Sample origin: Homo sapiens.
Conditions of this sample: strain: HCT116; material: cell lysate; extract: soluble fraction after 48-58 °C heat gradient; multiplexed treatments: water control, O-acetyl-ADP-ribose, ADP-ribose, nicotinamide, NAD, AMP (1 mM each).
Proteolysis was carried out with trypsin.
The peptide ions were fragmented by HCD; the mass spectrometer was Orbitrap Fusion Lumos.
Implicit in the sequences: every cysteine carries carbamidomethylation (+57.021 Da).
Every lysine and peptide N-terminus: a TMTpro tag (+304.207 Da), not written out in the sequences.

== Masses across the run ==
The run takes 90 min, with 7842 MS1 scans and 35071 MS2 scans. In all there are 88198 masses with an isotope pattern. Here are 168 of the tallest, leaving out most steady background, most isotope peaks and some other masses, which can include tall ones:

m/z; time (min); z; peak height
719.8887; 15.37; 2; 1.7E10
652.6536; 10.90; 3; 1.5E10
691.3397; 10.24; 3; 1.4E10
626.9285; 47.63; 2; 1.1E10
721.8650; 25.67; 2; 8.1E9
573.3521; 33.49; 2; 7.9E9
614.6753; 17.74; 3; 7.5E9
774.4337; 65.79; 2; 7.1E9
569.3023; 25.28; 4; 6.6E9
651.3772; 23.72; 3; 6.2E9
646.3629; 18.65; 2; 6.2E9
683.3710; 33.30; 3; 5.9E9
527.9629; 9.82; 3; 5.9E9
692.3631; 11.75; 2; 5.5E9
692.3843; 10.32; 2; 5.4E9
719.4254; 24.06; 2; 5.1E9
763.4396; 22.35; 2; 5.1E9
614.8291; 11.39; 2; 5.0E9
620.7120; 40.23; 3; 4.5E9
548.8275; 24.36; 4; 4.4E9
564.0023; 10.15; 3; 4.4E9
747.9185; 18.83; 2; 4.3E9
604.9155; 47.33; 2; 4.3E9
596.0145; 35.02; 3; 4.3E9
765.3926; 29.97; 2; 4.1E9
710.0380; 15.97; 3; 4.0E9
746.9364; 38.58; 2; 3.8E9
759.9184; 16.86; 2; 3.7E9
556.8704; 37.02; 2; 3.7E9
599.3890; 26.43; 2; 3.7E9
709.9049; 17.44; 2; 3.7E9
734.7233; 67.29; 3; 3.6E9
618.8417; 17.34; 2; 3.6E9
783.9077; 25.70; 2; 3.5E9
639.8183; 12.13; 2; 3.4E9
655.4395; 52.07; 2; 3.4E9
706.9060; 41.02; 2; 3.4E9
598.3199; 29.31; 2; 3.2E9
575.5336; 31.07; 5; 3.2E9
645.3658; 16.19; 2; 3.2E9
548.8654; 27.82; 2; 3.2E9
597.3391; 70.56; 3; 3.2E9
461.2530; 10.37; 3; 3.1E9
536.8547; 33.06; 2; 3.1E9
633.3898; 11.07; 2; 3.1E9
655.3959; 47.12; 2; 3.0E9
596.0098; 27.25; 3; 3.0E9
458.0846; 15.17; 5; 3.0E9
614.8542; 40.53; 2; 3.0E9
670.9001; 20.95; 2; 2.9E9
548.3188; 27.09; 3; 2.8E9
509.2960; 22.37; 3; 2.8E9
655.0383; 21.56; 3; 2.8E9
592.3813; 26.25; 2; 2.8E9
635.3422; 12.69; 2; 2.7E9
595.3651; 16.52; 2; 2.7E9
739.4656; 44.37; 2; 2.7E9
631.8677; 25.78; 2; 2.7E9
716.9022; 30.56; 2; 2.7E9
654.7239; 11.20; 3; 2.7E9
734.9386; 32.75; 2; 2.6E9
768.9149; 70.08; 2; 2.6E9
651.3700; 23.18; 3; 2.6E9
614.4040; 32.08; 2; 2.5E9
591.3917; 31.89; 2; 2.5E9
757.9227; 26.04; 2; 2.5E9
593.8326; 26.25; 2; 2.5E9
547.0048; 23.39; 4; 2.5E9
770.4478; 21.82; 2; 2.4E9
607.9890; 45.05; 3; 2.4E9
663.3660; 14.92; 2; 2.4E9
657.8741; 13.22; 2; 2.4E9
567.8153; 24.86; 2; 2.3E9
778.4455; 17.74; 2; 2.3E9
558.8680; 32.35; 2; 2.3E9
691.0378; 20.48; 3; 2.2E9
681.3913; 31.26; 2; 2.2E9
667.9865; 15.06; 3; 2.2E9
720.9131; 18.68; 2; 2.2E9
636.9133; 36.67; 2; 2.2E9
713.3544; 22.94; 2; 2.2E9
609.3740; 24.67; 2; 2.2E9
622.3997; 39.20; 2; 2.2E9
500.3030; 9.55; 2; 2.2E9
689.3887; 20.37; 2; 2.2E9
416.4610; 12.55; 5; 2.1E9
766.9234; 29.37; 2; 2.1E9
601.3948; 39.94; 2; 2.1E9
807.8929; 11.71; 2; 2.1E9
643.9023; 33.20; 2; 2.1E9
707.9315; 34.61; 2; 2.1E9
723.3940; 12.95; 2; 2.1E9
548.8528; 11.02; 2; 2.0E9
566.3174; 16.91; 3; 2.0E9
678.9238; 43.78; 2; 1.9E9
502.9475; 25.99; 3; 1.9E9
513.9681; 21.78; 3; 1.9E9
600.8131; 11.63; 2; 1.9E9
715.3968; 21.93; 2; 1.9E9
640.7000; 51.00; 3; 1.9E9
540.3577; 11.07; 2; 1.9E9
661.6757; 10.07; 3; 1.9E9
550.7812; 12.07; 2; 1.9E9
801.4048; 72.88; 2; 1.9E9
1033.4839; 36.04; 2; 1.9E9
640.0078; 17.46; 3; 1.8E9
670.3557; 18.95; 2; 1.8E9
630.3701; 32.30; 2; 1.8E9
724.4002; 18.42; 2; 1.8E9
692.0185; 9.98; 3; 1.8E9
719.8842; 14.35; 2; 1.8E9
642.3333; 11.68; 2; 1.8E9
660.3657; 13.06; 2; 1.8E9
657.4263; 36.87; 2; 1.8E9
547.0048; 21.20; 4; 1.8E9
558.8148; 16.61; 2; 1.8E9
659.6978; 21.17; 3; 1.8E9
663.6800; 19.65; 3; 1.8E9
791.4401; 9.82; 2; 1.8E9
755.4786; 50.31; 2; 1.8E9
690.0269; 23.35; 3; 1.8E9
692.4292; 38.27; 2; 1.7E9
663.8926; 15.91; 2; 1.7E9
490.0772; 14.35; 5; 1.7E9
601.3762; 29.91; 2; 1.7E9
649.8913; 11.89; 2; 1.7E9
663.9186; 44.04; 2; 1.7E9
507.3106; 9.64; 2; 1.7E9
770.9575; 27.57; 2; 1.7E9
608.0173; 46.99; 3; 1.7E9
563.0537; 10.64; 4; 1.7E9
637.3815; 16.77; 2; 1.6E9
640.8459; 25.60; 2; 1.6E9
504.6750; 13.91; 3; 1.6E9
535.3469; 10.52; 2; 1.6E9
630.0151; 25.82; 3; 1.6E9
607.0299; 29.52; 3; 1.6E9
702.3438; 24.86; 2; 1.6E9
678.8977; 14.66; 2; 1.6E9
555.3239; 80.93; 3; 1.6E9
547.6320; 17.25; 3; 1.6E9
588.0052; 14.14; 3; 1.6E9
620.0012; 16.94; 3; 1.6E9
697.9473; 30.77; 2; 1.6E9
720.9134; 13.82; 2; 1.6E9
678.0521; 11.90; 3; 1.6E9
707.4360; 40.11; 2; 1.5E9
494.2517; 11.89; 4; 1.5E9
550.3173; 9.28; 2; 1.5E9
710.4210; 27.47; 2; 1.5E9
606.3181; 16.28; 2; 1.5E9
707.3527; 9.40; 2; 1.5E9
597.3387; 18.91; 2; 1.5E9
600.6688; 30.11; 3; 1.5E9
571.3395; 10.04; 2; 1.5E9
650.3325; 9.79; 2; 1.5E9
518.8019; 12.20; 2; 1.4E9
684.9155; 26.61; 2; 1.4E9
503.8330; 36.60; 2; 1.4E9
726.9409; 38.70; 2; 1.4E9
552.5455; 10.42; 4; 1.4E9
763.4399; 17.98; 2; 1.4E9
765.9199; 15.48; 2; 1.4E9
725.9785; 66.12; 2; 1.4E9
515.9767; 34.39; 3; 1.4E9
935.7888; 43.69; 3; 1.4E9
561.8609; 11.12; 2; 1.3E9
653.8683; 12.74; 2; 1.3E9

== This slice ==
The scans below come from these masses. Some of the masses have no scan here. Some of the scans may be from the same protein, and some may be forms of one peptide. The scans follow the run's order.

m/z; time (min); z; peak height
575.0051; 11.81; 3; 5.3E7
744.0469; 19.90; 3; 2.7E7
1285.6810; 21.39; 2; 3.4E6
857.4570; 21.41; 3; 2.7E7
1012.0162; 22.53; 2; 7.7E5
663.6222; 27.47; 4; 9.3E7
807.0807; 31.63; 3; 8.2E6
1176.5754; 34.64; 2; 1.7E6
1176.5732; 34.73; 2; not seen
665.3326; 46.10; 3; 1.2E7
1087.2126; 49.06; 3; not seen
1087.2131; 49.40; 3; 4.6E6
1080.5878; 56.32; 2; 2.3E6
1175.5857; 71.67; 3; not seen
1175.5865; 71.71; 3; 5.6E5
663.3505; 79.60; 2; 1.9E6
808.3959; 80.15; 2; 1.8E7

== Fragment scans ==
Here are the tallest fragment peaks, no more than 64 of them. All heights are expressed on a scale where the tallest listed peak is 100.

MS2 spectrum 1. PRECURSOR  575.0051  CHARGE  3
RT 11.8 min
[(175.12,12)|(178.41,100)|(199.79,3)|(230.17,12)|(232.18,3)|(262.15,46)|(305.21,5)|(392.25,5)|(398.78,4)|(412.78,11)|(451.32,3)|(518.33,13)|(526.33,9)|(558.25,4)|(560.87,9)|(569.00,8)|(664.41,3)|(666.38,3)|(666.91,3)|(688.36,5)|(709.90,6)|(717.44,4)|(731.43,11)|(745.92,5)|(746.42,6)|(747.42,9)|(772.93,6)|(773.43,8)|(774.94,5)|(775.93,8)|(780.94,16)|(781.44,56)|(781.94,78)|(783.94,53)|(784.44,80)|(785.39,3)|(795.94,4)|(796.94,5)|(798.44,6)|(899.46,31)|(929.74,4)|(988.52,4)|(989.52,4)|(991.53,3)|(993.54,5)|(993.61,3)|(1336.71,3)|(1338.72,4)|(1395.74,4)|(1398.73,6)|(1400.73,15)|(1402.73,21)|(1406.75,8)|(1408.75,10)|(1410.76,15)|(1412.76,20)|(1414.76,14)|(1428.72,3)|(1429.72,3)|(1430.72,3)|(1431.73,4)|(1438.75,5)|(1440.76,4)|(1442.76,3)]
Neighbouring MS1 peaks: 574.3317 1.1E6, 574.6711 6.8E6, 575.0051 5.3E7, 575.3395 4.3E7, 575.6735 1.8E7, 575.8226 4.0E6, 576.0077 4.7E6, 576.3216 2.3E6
Call: SKPNLPSESR
Probability: 0.99
Fragment annotation: 175.12: y1; 262.15: y2; 305.21: intact tag; 392.25: b1; 412.78: b2++; 518.33: b4++; 558.25: y5-NH3; 569.00: p-H2O+++; 666.38: y9++; 666.91: b7++; 688.36: y6; 731.43: b8++; 899.46: y8

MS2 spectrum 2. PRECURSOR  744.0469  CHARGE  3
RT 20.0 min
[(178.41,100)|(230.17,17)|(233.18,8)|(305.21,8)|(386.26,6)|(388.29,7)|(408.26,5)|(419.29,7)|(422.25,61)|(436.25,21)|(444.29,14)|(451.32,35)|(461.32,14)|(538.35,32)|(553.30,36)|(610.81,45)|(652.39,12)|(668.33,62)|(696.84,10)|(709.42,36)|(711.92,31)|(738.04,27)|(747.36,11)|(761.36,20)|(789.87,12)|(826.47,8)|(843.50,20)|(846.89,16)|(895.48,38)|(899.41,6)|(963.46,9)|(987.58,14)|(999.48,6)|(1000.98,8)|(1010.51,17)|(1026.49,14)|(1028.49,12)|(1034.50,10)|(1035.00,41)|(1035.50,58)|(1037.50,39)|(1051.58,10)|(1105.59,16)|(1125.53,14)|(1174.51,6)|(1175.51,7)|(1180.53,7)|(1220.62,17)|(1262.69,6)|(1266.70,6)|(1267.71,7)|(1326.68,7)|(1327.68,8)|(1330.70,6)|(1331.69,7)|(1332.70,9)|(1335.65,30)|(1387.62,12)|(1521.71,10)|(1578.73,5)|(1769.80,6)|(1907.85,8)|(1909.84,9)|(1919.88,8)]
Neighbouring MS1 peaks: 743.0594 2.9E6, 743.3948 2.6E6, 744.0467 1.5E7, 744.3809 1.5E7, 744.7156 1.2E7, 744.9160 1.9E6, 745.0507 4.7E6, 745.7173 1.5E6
Call: RPGLDFDDDGEGNSK
Probability: 0.99
Fragment annotation: 305.21: intact tag; 422.25: b5++; 451.32: y1; 461.32: b1; 538.35: y2; 553.30: b7++; 610.81: b8++; 652.39: y3; 668.33: b9++; 696.84: b10++; 709.42: y4; 738.04: p-H2O+++; 761.36: b11++; 789.87: b12++; 826.47: b5-NH3; 843.50: b5; 846.89: b13++; 895.48: y6; 1010.51: y7; 1105.59: b7; 1125.53: y8; 1220.62: b8; 1335.65: b9; 1387.62: y10; 1521.71: b11; 1578.73: b12; 1769.80: y14

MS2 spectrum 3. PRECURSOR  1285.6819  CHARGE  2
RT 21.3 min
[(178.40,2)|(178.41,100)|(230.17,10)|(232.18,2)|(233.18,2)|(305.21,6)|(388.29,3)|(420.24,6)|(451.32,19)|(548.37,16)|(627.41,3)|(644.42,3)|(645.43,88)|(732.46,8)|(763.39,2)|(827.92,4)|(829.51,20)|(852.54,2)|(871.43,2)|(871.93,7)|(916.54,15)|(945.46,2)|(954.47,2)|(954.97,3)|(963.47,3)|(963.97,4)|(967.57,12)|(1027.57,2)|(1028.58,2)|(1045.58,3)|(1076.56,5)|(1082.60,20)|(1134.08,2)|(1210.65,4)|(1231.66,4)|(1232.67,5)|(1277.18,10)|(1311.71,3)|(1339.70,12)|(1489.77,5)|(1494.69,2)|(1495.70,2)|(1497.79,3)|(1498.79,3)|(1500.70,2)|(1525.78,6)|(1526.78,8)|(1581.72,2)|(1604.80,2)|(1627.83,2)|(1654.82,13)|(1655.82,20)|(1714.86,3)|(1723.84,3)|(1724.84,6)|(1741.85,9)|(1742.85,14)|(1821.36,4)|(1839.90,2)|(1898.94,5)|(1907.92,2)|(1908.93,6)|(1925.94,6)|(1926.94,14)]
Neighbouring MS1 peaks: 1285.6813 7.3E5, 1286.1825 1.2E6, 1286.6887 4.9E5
Call: DKDDQEWESPSPPK
Probability: 0.99
Fragment annotation: 305.21: intact tag; 420.24: b1; 451.32: y1; 548.37: y2; 627.41: y3-H2O; 645.43: y3; 732.46: y4; 763.39: b7++; 827.92: b8++; 829.51: y5; 852.54: b2; 871.43: b9++; 916.54: y6; 954.47: b11-H2O++; 954.97: b11-H2O++ isotope; 963.47: b11++; 963.97: b11++ isotope; 967.57: b3; 1027.57: y7-H2O; 1028.58: y7-H2O isotope; 1045.58: y7; 1082.60: b4; 1210.65: b5; 1231.66: y8; 1232.67: y8 isotope; 1277.18: p-NH3++; 1311.71: a6; 1339.70: b6; 1497.79: a7; 1498.79: a7 isotope; 1525.78: b7; 1526.78: b7 isotope; 1654.82: b8; 1655.82: b8 isotope; 1723.84: b9-H2O; 1724.84: b9-H2O isotope; 1741.85: b9; 1742.85: b9 isotope; 1907.92: b11-H2O; 1925.94: b11

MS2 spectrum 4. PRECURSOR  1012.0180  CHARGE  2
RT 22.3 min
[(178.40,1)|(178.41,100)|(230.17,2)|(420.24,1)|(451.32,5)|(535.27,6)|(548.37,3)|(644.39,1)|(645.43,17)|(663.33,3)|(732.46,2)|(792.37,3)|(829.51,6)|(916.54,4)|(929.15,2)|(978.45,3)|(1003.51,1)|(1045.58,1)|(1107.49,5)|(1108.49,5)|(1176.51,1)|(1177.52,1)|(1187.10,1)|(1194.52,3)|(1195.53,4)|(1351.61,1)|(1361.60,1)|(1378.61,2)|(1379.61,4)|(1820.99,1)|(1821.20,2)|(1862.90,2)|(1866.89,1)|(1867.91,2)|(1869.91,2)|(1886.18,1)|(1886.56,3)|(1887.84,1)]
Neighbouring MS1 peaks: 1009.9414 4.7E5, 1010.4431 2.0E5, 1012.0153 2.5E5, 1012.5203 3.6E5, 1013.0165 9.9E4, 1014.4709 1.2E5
Compared with scan 3, the neutral mass is about 547.33 Da lighter. The peaks in common include that scan's b1, y1, y2, y3, y4, y5, y6 and y7. Shifted by that mass: that scan's b4 to 535.27 (b2 here), b5 to 663.33 (b3 here), b6 to 792.37 (b4 here), b7 to 978.45 (b5 here), b8 to 1107.49 (b6 here).
Call: DDQEWESPSPPK
Probability: 0.99
Fragment annotation: 420.24: b1; 451.32: y1; 535.27: b2; 548.37: y2; 645.43: y3; 663.33: b3; 732.46: y4; 792.37: b4; 829.51: y5; 916.54: y6; 978.45: b5; 1045.58: y7; 1107.49: b6; 1108.49: b6 isotope; 1176.51: b7-H2O; 1177.52: b7-H2O isotope; 1194.52: b7; 1378.61: b9

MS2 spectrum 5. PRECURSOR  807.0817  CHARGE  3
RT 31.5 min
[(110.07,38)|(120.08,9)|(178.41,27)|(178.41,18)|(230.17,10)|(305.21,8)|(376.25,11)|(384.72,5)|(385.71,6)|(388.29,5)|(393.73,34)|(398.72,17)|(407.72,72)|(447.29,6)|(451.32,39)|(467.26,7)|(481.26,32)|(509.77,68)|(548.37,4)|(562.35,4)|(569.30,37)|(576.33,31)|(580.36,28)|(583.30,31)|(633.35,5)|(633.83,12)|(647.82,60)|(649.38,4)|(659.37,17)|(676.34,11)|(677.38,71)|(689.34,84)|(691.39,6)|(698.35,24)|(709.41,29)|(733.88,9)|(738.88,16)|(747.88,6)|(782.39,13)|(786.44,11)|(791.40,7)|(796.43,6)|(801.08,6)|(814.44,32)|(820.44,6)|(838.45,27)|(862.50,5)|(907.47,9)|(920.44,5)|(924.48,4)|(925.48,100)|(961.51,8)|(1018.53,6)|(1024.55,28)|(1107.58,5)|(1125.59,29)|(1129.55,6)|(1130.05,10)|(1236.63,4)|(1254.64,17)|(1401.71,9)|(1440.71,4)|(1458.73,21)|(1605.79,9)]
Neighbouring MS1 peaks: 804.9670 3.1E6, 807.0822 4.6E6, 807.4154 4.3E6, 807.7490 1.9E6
Call: AAETHFGFETVSEEEK
Probability: 0.99
Fragment annotation: 110.07: immonium H; 120.08: immonium F; 305.21: intact tag; 376.25: b1; 398.72: b5-H2O++; 407.72: b5++; 447.29: b2; 451.32: y1; 481.26: b6++; 509.77: b7++; 562.35: y2-H2O; 576.33: b3; 580.36: y2; 583.30: b8++; 647.82: b9++; 649.38: a4; 659.37: b4-H2O; 677.38: b4; 689.34: b10-H2O++; 691.39: y3-H2O; 698.35: b10++; 709.41: y3; 738.88: b11-H2O++; 747.88: b11++; 782.39: b12-H2O++; 786.44: a5; 791.40: b12++; 796.43: b5-H2O; 801.08: p-H2O+++; 814.44: b5; 820.44: y4-H2O; 838.45: y4; 907.47: y5-H2O; 920.44: b14++; 925.48: y5; 961.51: b6; 1018.53: b7; 1024.55: y6; 1107.58: y7-H2O; 1125.59: y7; 1236.63: y8-H2O; 1254.64: y8; 1401.71: y9; 1440.71: y10-H2O; 1458.73: y10; 1605.79: y11

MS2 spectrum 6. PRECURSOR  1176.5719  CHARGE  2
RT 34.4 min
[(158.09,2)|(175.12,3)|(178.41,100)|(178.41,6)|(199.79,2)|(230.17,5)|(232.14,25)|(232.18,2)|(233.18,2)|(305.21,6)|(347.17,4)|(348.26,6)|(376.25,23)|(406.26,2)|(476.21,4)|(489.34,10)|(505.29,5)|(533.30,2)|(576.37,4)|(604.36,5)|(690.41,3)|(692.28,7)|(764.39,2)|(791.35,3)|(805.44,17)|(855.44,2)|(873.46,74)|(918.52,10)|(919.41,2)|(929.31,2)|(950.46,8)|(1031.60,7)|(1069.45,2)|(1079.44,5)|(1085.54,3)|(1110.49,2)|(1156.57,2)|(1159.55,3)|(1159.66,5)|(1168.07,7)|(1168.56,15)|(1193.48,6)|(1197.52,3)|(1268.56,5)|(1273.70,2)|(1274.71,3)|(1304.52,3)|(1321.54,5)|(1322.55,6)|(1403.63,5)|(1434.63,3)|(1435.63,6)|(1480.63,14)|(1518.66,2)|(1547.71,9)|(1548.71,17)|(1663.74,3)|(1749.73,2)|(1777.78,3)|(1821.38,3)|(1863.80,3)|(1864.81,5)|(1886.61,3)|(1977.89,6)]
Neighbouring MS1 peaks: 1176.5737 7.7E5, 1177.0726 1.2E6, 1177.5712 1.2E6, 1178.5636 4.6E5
Call: ALSNDLLQNCQVSEEDGR
Probability: 0.99
Fragment annotation: 158.09: y1-NH3; 175.12: y1; 232.14: y2; 305.21: intact tag; 347.17: y3; 348.26: a1; 376.25: b1; 476.21: y4; 489.34: b2; 576.37: b3; 690.41: b4; 692.28: y6; 791.35: y7; 805.44: b5; 918.52: b6; 919.41: y8; 1031.60: b7; 1079.44: y9; 1159.66: b8; 1168.07: p-NH3++; 1168.56: p-NH3++ isotope; 1193.48: y10; 1273.70: b9; 1274.71: b9 isotope; 1304.52: y11-NH3; 1321.54: y11; 1322.55: y11 isotope; 1434.63: y12; 1547.71: y13; 1548.71: y13 isotope; 1863.80: y16; 1864.81: y16 isotope

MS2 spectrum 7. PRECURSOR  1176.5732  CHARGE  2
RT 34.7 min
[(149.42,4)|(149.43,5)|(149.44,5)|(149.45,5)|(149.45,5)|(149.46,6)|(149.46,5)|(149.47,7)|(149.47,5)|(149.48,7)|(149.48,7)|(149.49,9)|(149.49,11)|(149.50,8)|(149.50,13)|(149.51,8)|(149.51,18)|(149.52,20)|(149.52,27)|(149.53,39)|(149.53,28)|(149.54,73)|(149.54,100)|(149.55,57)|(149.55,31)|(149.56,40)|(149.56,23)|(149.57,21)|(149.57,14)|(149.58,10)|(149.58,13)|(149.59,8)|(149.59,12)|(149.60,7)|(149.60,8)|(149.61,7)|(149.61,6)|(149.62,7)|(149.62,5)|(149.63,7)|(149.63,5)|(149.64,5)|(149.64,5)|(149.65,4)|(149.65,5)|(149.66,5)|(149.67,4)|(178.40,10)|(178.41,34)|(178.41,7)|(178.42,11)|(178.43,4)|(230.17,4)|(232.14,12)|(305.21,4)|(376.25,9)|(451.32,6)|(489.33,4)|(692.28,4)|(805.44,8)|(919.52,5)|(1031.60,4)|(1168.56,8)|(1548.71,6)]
Same precursor as scan 6 and at about the same time. Shared peaks include scan 6's b1, b2, b5, b7, y2 and y6.
Call: ALSNDLLQNCQVSEEDGR
Probability: 0.55
Fragment annotation: 232.14: y2; 305.21: intact tag; 376.25: b1; 489.33: b2; 692.28: y6; 805.44: b5; 1031.60: b7

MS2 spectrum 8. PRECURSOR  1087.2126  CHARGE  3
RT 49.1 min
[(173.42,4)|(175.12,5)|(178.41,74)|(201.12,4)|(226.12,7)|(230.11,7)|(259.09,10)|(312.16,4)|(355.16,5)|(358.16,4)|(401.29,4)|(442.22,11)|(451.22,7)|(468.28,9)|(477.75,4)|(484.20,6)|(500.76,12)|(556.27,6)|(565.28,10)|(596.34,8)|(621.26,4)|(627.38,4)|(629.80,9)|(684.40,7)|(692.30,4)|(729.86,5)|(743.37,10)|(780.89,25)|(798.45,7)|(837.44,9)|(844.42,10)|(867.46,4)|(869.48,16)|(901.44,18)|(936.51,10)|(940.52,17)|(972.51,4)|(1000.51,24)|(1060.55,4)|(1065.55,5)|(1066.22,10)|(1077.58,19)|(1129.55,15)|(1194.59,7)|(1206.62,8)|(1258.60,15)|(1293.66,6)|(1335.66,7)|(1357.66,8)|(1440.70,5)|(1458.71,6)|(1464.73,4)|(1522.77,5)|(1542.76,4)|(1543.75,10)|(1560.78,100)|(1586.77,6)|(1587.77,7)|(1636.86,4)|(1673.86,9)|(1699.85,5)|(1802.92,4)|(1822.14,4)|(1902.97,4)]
Call: YQM(+15.99)TGVEEVTQIPQEEHAANGPELLR
Probability: 0.99
Fragment annotation: 175.12: y1; 201.12: internal VT; 226.12: internal PQ; 230.11: internal TQ; 259.09: internal EE; 355.16: internal PQE; 358.16: internal VEE; 401.29: y3; 468.28: b1; 484.20: internal PQEE; 596.34: b2; 621.26: internal PQEEH; 627.38: y5; 684.40: y6; 692.30: internal PQEEHA; 743.37: b3; 780.89: y14++; 798.45: y7; 837.44: y15++; 844.42: b4; 869.48: y8; 901.44: b5; 936.51: b6-CH4SO; 940.52: y9; 972.51: a6; 1000.51: b6; 1060.55: y10-NH3; 1065.55: b7-CH4SO; 1077.58: y10; 1129.55: b7; 1194.59: b8-CH4SO; 1206.62: y11; 1258.60: b8; 1293.66: b9-CH4SO; 1335.66: y12; 1357.66: b9; 1440.70: b10-H2O; 1458.71: b10; 1522.77: b11-CH4SO; 1542.76: y14-H2O; 1543.75: y14-NH3; 1560.78: y14; 1586.77: b11; 1587.77: b11 isotope; 1673.86: y15; 1699.85: b12; 1902.97: y17

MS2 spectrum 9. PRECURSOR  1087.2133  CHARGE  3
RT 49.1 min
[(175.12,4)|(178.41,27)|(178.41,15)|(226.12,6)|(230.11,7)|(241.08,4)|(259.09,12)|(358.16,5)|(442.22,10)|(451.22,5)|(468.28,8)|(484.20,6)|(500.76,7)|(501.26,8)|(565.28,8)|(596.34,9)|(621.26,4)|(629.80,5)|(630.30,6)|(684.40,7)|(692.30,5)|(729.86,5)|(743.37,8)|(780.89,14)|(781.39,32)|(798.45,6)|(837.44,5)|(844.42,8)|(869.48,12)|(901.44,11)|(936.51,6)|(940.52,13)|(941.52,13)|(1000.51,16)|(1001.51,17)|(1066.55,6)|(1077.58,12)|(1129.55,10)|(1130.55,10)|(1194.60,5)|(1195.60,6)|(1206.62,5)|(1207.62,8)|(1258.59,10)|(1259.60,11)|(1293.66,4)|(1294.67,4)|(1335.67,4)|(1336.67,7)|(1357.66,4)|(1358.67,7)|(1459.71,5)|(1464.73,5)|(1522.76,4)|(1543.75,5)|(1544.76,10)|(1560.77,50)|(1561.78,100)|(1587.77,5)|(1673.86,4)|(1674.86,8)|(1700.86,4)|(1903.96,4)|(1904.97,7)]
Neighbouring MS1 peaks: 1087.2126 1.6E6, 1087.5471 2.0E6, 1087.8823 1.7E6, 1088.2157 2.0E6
Same precursor as scan 8 and at about the same time. Shared peaks include scan 8's y9, y10, y11, y12, y14, y14++, y15 and y15++.
Call: YQM(+15.99)TGVEEVTQIPQEEHAANGPELLR
Probability: 0.99
Fragment annotation: 175.12: y1; 358.16: internal VEE; 468.28: b1; 484.20: internal PQEE; 596.34: b2; 621.26: internal PQEEH; 684.40: y6; 692.30: internal PQEEHA; 743.37: b3; 780.89: y14++; 798.45: y7; 837.44: y15++; 844.42: b4; 869.48: y8; 901.44: b5; 936.51: b6-CH4SO; 940.52: y9; 941.52: y9 isotope; 1000.51: b6; 1001.51: y18++; 1077.58: y10; 1129.55: b7; 1130.55: y20++; 1194.60: b8-CH4SO; 1195.60: b8-CH4SO isotope; 1206.62: y11; 1258.59: b8; 1259.60: b8 isotope; 1293.66: b9-CH4SO; 1294.67: b9-CH4SO isotope; 1335.67: y12; 1357.66: b9; 1522.76: b11-CH4SO; 1543.75: y14-NH3; 1560.77: y14; 1673.86: y15; 1674.86: y15 isotope

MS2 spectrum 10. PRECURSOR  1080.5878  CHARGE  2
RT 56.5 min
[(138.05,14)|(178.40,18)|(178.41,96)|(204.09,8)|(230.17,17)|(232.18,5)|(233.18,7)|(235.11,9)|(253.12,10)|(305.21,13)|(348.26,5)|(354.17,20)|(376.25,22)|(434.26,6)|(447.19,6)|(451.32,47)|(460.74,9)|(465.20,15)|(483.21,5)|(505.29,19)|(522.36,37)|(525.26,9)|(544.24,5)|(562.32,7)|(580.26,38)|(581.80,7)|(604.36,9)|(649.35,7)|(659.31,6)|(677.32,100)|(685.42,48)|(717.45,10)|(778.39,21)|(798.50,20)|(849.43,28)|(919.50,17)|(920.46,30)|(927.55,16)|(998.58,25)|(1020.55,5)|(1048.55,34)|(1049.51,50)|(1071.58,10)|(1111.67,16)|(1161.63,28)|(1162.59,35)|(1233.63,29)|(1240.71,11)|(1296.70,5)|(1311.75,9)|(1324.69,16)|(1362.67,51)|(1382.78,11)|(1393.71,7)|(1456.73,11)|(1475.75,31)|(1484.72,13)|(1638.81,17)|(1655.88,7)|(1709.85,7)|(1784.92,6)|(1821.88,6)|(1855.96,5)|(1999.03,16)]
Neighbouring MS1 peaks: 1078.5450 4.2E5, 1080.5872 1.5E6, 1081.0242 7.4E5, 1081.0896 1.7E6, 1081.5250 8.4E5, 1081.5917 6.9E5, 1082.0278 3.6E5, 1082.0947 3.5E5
Call: AEGSEAAELAEIYAK
Probability: 0.99
Fragment annotation: 305.21: intact tag; 348.26: a1; 376.25: b1; 451.32: y1; 505.29: b2; 522.36: y2; 562.32: b3; 649.35: b4; 685.42: y3; 778.39: b5; 798.50: y4; 849.43: b6; 920.46: b7; 927.55: y5; 998.58: y6; 1049.51: b8; 1071.58: p-H2O++; 1111.67: y7; 1162.59: b9; 1233.63: b10; 1240.71: y8; 1311.75: y9; 1362.67: b11; 1382.78: y10; 1475.75: b12; 1638.81: b13; 1655.88: y13; 1709.85: b14; 1784.92: y14

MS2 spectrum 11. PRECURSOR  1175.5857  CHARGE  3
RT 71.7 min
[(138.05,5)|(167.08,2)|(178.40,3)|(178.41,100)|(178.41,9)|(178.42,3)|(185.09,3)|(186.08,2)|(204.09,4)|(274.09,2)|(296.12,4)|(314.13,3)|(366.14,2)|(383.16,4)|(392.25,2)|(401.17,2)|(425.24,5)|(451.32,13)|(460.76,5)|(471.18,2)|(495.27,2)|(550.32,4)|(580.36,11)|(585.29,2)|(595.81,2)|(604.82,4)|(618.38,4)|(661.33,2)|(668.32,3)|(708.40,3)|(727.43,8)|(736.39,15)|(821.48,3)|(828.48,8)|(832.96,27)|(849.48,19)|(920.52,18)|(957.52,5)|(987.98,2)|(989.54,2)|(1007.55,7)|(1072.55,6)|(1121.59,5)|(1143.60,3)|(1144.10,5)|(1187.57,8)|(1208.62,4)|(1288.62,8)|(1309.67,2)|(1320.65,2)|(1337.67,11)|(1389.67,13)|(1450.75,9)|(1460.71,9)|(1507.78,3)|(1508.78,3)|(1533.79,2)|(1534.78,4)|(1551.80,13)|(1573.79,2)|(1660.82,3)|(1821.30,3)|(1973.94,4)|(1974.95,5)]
Call: SGTWIASNSELTPSESLATTDDETFEK
Probability: 0.99
Fragment annotation: 167.08: internal PS-H2O; 185.09: internal PS; 296.12: internal PSE-H2O; 314.13: internal PSE; 392.25: b1; 401.17: internal PSES; 451.32: y1; 550.32: b3; 580.36: y2; 585.29: y7-H2O++; 708.40: a4; 727.43: y3; 736.39: b4; 821.48: a5; 828.48: y4; 849.48: b5; 920.52: b6; 957.52: y5; 989.54: b7-H2O; 1007.55: b7; 1072.55: y6; 1121.59: b8; 1187.57: y7; 1208.62: b9; 1288.62: y8; 1309.67: a10; 1337.67: b10; 1389.67: y9; 1450.75: b11; 1460.71: y10; 1533.79: b12-H2O; 1534.78: b12-NH3; 1551.80: b12; 1573.79: y11; 1660.82: y12; 1973.94: y15; 1974.95: y15 isotope

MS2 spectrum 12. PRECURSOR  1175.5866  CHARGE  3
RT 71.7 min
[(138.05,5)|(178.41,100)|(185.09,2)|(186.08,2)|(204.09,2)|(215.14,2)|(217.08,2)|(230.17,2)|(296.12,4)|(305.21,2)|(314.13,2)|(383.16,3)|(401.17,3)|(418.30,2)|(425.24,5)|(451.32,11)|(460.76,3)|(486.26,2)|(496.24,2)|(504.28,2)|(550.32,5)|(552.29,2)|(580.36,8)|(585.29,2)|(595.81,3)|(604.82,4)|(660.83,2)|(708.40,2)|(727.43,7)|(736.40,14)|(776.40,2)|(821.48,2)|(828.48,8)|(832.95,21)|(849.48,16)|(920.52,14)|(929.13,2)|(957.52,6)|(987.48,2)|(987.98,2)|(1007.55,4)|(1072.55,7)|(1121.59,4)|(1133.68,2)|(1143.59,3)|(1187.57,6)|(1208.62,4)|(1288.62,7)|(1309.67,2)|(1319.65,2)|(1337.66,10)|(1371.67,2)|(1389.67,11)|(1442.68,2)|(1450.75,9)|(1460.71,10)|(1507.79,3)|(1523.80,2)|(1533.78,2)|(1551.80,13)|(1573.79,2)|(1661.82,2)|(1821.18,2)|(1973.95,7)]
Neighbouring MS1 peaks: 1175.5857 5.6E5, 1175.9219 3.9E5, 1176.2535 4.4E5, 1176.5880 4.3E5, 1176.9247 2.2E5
The same precursor as scan 11 and at about the same time. The peaks in common include that scan's y5, y6, y7, y8, y9, y10, y11 and y15.
Call: SGTWIASNSELTPSESLATTDDETFEK
Probability: 0.99
Fragment annotation: 185.09: internal PS; 215.14: internal LT; 217.08: internal SE; 296.12: internal PSE-H2O; 305.21: intact tag; 314.13: internal PSE; 401.17: internal PSES; 451.32: y1; 550.32: b3; 580.36: y2; 585.29: y7-H2O++; 708.40: a4; 727.43: y3; 736.40: b4; 821.48: a5; 828.48: y4; 849.48: b5; 920.52: b6; 957.52: y5; 987.48: y15++; 987.98: y15++ isotope; 1007.55: b7; 1072.55: y6; 1121.59: b8; 1187.57: y7; 1208.62: b9; 1288.62: y8; 1309.67: a10; 1319.65: b10-H2O; 1337.66: b10; 1371.67: y9-H2O; 1389.67: y9; 1442.68: y10-H2O; 1450.75: b11; 1460.71: y10; 1523.80: a12; 1533.78: b12-H2O; 1551.80: b12; 1573.79: y11; 1973.95: y15

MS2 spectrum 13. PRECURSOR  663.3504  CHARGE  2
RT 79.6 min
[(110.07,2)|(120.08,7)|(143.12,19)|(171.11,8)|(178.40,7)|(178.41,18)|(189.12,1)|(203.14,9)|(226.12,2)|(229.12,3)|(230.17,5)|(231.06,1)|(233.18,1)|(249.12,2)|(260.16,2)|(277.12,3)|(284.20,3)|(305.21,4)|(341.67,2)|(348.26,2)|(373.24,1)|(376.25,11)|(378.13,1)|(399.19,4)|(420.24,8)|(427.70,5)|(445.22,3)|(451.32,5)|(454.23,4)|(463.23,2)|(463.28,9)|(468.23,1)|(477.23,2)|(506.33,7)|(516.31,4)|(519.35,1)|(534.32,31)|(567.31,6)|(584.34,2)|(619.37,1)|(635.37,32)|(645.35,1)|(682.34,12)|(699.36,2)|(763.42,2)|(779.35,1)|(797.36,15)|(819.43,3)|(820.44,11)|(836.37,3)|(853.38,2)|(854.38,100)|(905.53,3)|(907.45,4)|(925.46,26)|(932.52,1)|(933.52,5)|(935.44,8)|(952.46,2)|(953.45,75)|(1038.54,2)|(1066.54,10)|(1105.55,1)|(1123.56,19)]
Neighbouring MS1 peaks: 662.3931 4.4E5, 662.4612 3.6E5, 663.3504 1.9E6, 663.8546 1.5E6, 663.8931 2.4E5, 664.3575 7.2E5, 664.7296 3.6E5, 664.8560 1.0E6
Call: DFDDGVLGLA
Probability: 0.99
Fragment annotation: 120.08: immonium F; 143.12: internal LG-CO; 171.11: internal LG; 203.14: y2; 231.06: internal DD; 260.16: y3; 284.20: internal LGL; 305.21: intact tag; 373.24: y4; 378.13: internal FDD; 420.24: b1; 567.31: b2; 682.34: b3; 779.35: b4-H2O; 797.36: b4; 836.37: b5-H2O; 854.38: b5; 925.46: a6; 935.44: b6-H2O; 953.45: b6; 1038.54: a7; 1066.54: b7; 1105.55: b8-H2O; 1123.56: b8

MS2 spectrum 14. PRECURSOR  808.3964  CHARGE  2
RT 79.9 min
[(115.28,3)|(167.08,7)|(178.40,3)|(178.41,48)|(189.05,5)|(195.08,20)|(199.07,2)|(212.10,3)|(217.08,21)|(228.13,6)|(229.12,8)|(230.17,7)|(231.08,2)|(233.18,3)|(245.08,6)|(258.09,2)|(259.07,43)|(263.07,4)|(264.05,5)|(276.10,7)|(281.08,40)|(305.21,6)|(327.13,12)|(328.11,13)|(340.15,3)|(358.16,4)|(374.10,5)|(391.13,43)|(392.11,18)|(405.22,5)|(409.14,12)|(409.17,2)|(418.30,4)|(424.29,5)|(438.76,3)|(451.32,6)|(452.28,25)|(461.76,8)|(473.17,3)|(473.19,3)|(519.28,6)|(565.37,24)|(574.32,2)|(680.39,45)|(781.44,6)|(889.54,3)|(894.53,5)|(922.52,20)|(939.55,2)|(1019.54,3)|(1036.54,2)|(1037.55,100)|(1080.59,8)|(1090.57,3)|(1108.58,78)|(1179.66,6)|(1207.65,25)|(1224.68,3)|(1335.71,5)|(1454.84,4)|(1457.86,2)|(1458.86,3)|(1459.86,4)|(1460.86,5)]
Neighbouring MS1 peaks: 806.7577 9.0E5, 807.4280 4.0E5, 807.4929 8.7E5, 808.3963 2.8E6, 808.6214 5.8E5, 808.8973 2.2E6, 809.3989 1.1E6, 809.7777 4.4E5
Call: FLDELDAVQM(+15.99)D
Probability: 0.99
Fragment annotation: 217.08: y2-CH4SO; 228.13: internal VQ; 229.12: internal LD; 245.08: internal DE; 263.07: y2-H2O; 276.10: internal QM(+15.99); 281.08: y2; 305.21: intact tag; 340.15: internal LDE-H2O; 358.16: internal LDE; 391.13: y3-H2O; 392.11: y3-NH3; 409.14: y3; 424.29: a1; 452.28: b1; 473.19: internal DELD; 565.37: b2; 680.39: b3; 894.53: a5; 922.52: b5; 1019.54: b6-H2O; 1037.55: b6; 1080.59: a7; 1090.57: b7-H2O; 1108.58: b7; 1179.66: a8; 1207.65: b8; 1335.71: b9

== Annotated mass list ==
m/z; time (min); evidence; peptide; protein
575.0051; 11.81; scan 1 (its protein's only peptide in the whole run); SKPNLPSESR; SRSF4 (rests on one peptide)
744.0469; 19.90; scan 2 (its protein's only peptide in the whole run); RPGLDFDDDGEGNSK; ARNT (rests on one peptide)
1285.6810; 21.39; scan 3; DKDDQEWESPSPPK; DAP
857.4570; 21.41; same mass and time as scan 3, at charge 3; DKDDQEWESPSPPK; DAP
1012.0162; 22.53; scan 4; DDQEWESPSPPK; DAP
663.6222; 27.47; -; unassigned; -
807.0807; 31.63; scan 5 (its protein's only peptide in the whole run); AAETHFGFETVSEEEK; COQ5 (rests on one peptide)
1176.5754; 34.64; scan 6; ALSNDLLQNCQVSEEDGR; PCM1
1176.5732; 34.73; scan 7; ALSNDLLQNCQVSEEDGR (uncertain); PCM1, if the peptide is right
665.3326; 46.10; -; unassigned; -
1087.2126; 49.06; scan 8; YQM(+15.99)TGVEEVTQIPQEEHAANGPELLR; ADAM10
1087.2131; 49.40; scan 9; YQM(+15.99)TGVEEVTQIPQEEHAANGPELLR; ADAM10
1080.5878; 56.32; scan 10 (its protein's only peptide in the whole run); AEGSEAAELAEIYAK; ABCF3 (rests on one peptide)
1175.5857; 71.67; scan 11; SGTWIASNSELTPSESLATTDDETFEK; PCM1
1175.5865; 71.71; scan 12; SGTWIASNSELTPSESLATTDDETFEK; PCM1
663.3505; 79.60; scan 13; DFDDGVLGLA; ADAM10
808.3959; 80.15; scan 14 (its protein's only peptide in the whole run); FLDELDAVQM(+15.99)D; POLR1C (rests on one peptide)

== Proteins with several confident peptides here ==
- Scans 3 and 4: 2 peptides of Death-associated protein 1 (DAP, P51397). These scans cover residues 41-54 of its 102 residues.
- Scans 6, 11 and 12: 2 peptides of Pericentriolar material 1 protein (PCM1, Q15154). These scans cover residues 178-195 and 1449-1475 of its 2024 residues. Scan 7 may belong here too.
- Scans 8, 9 and 13: 2 peptides of Disintegrin and metalloproteinase domain-containing protein 10 (ADAM10, O14672). These scans cover residues 185-210 and 322-331 of its 748 residues.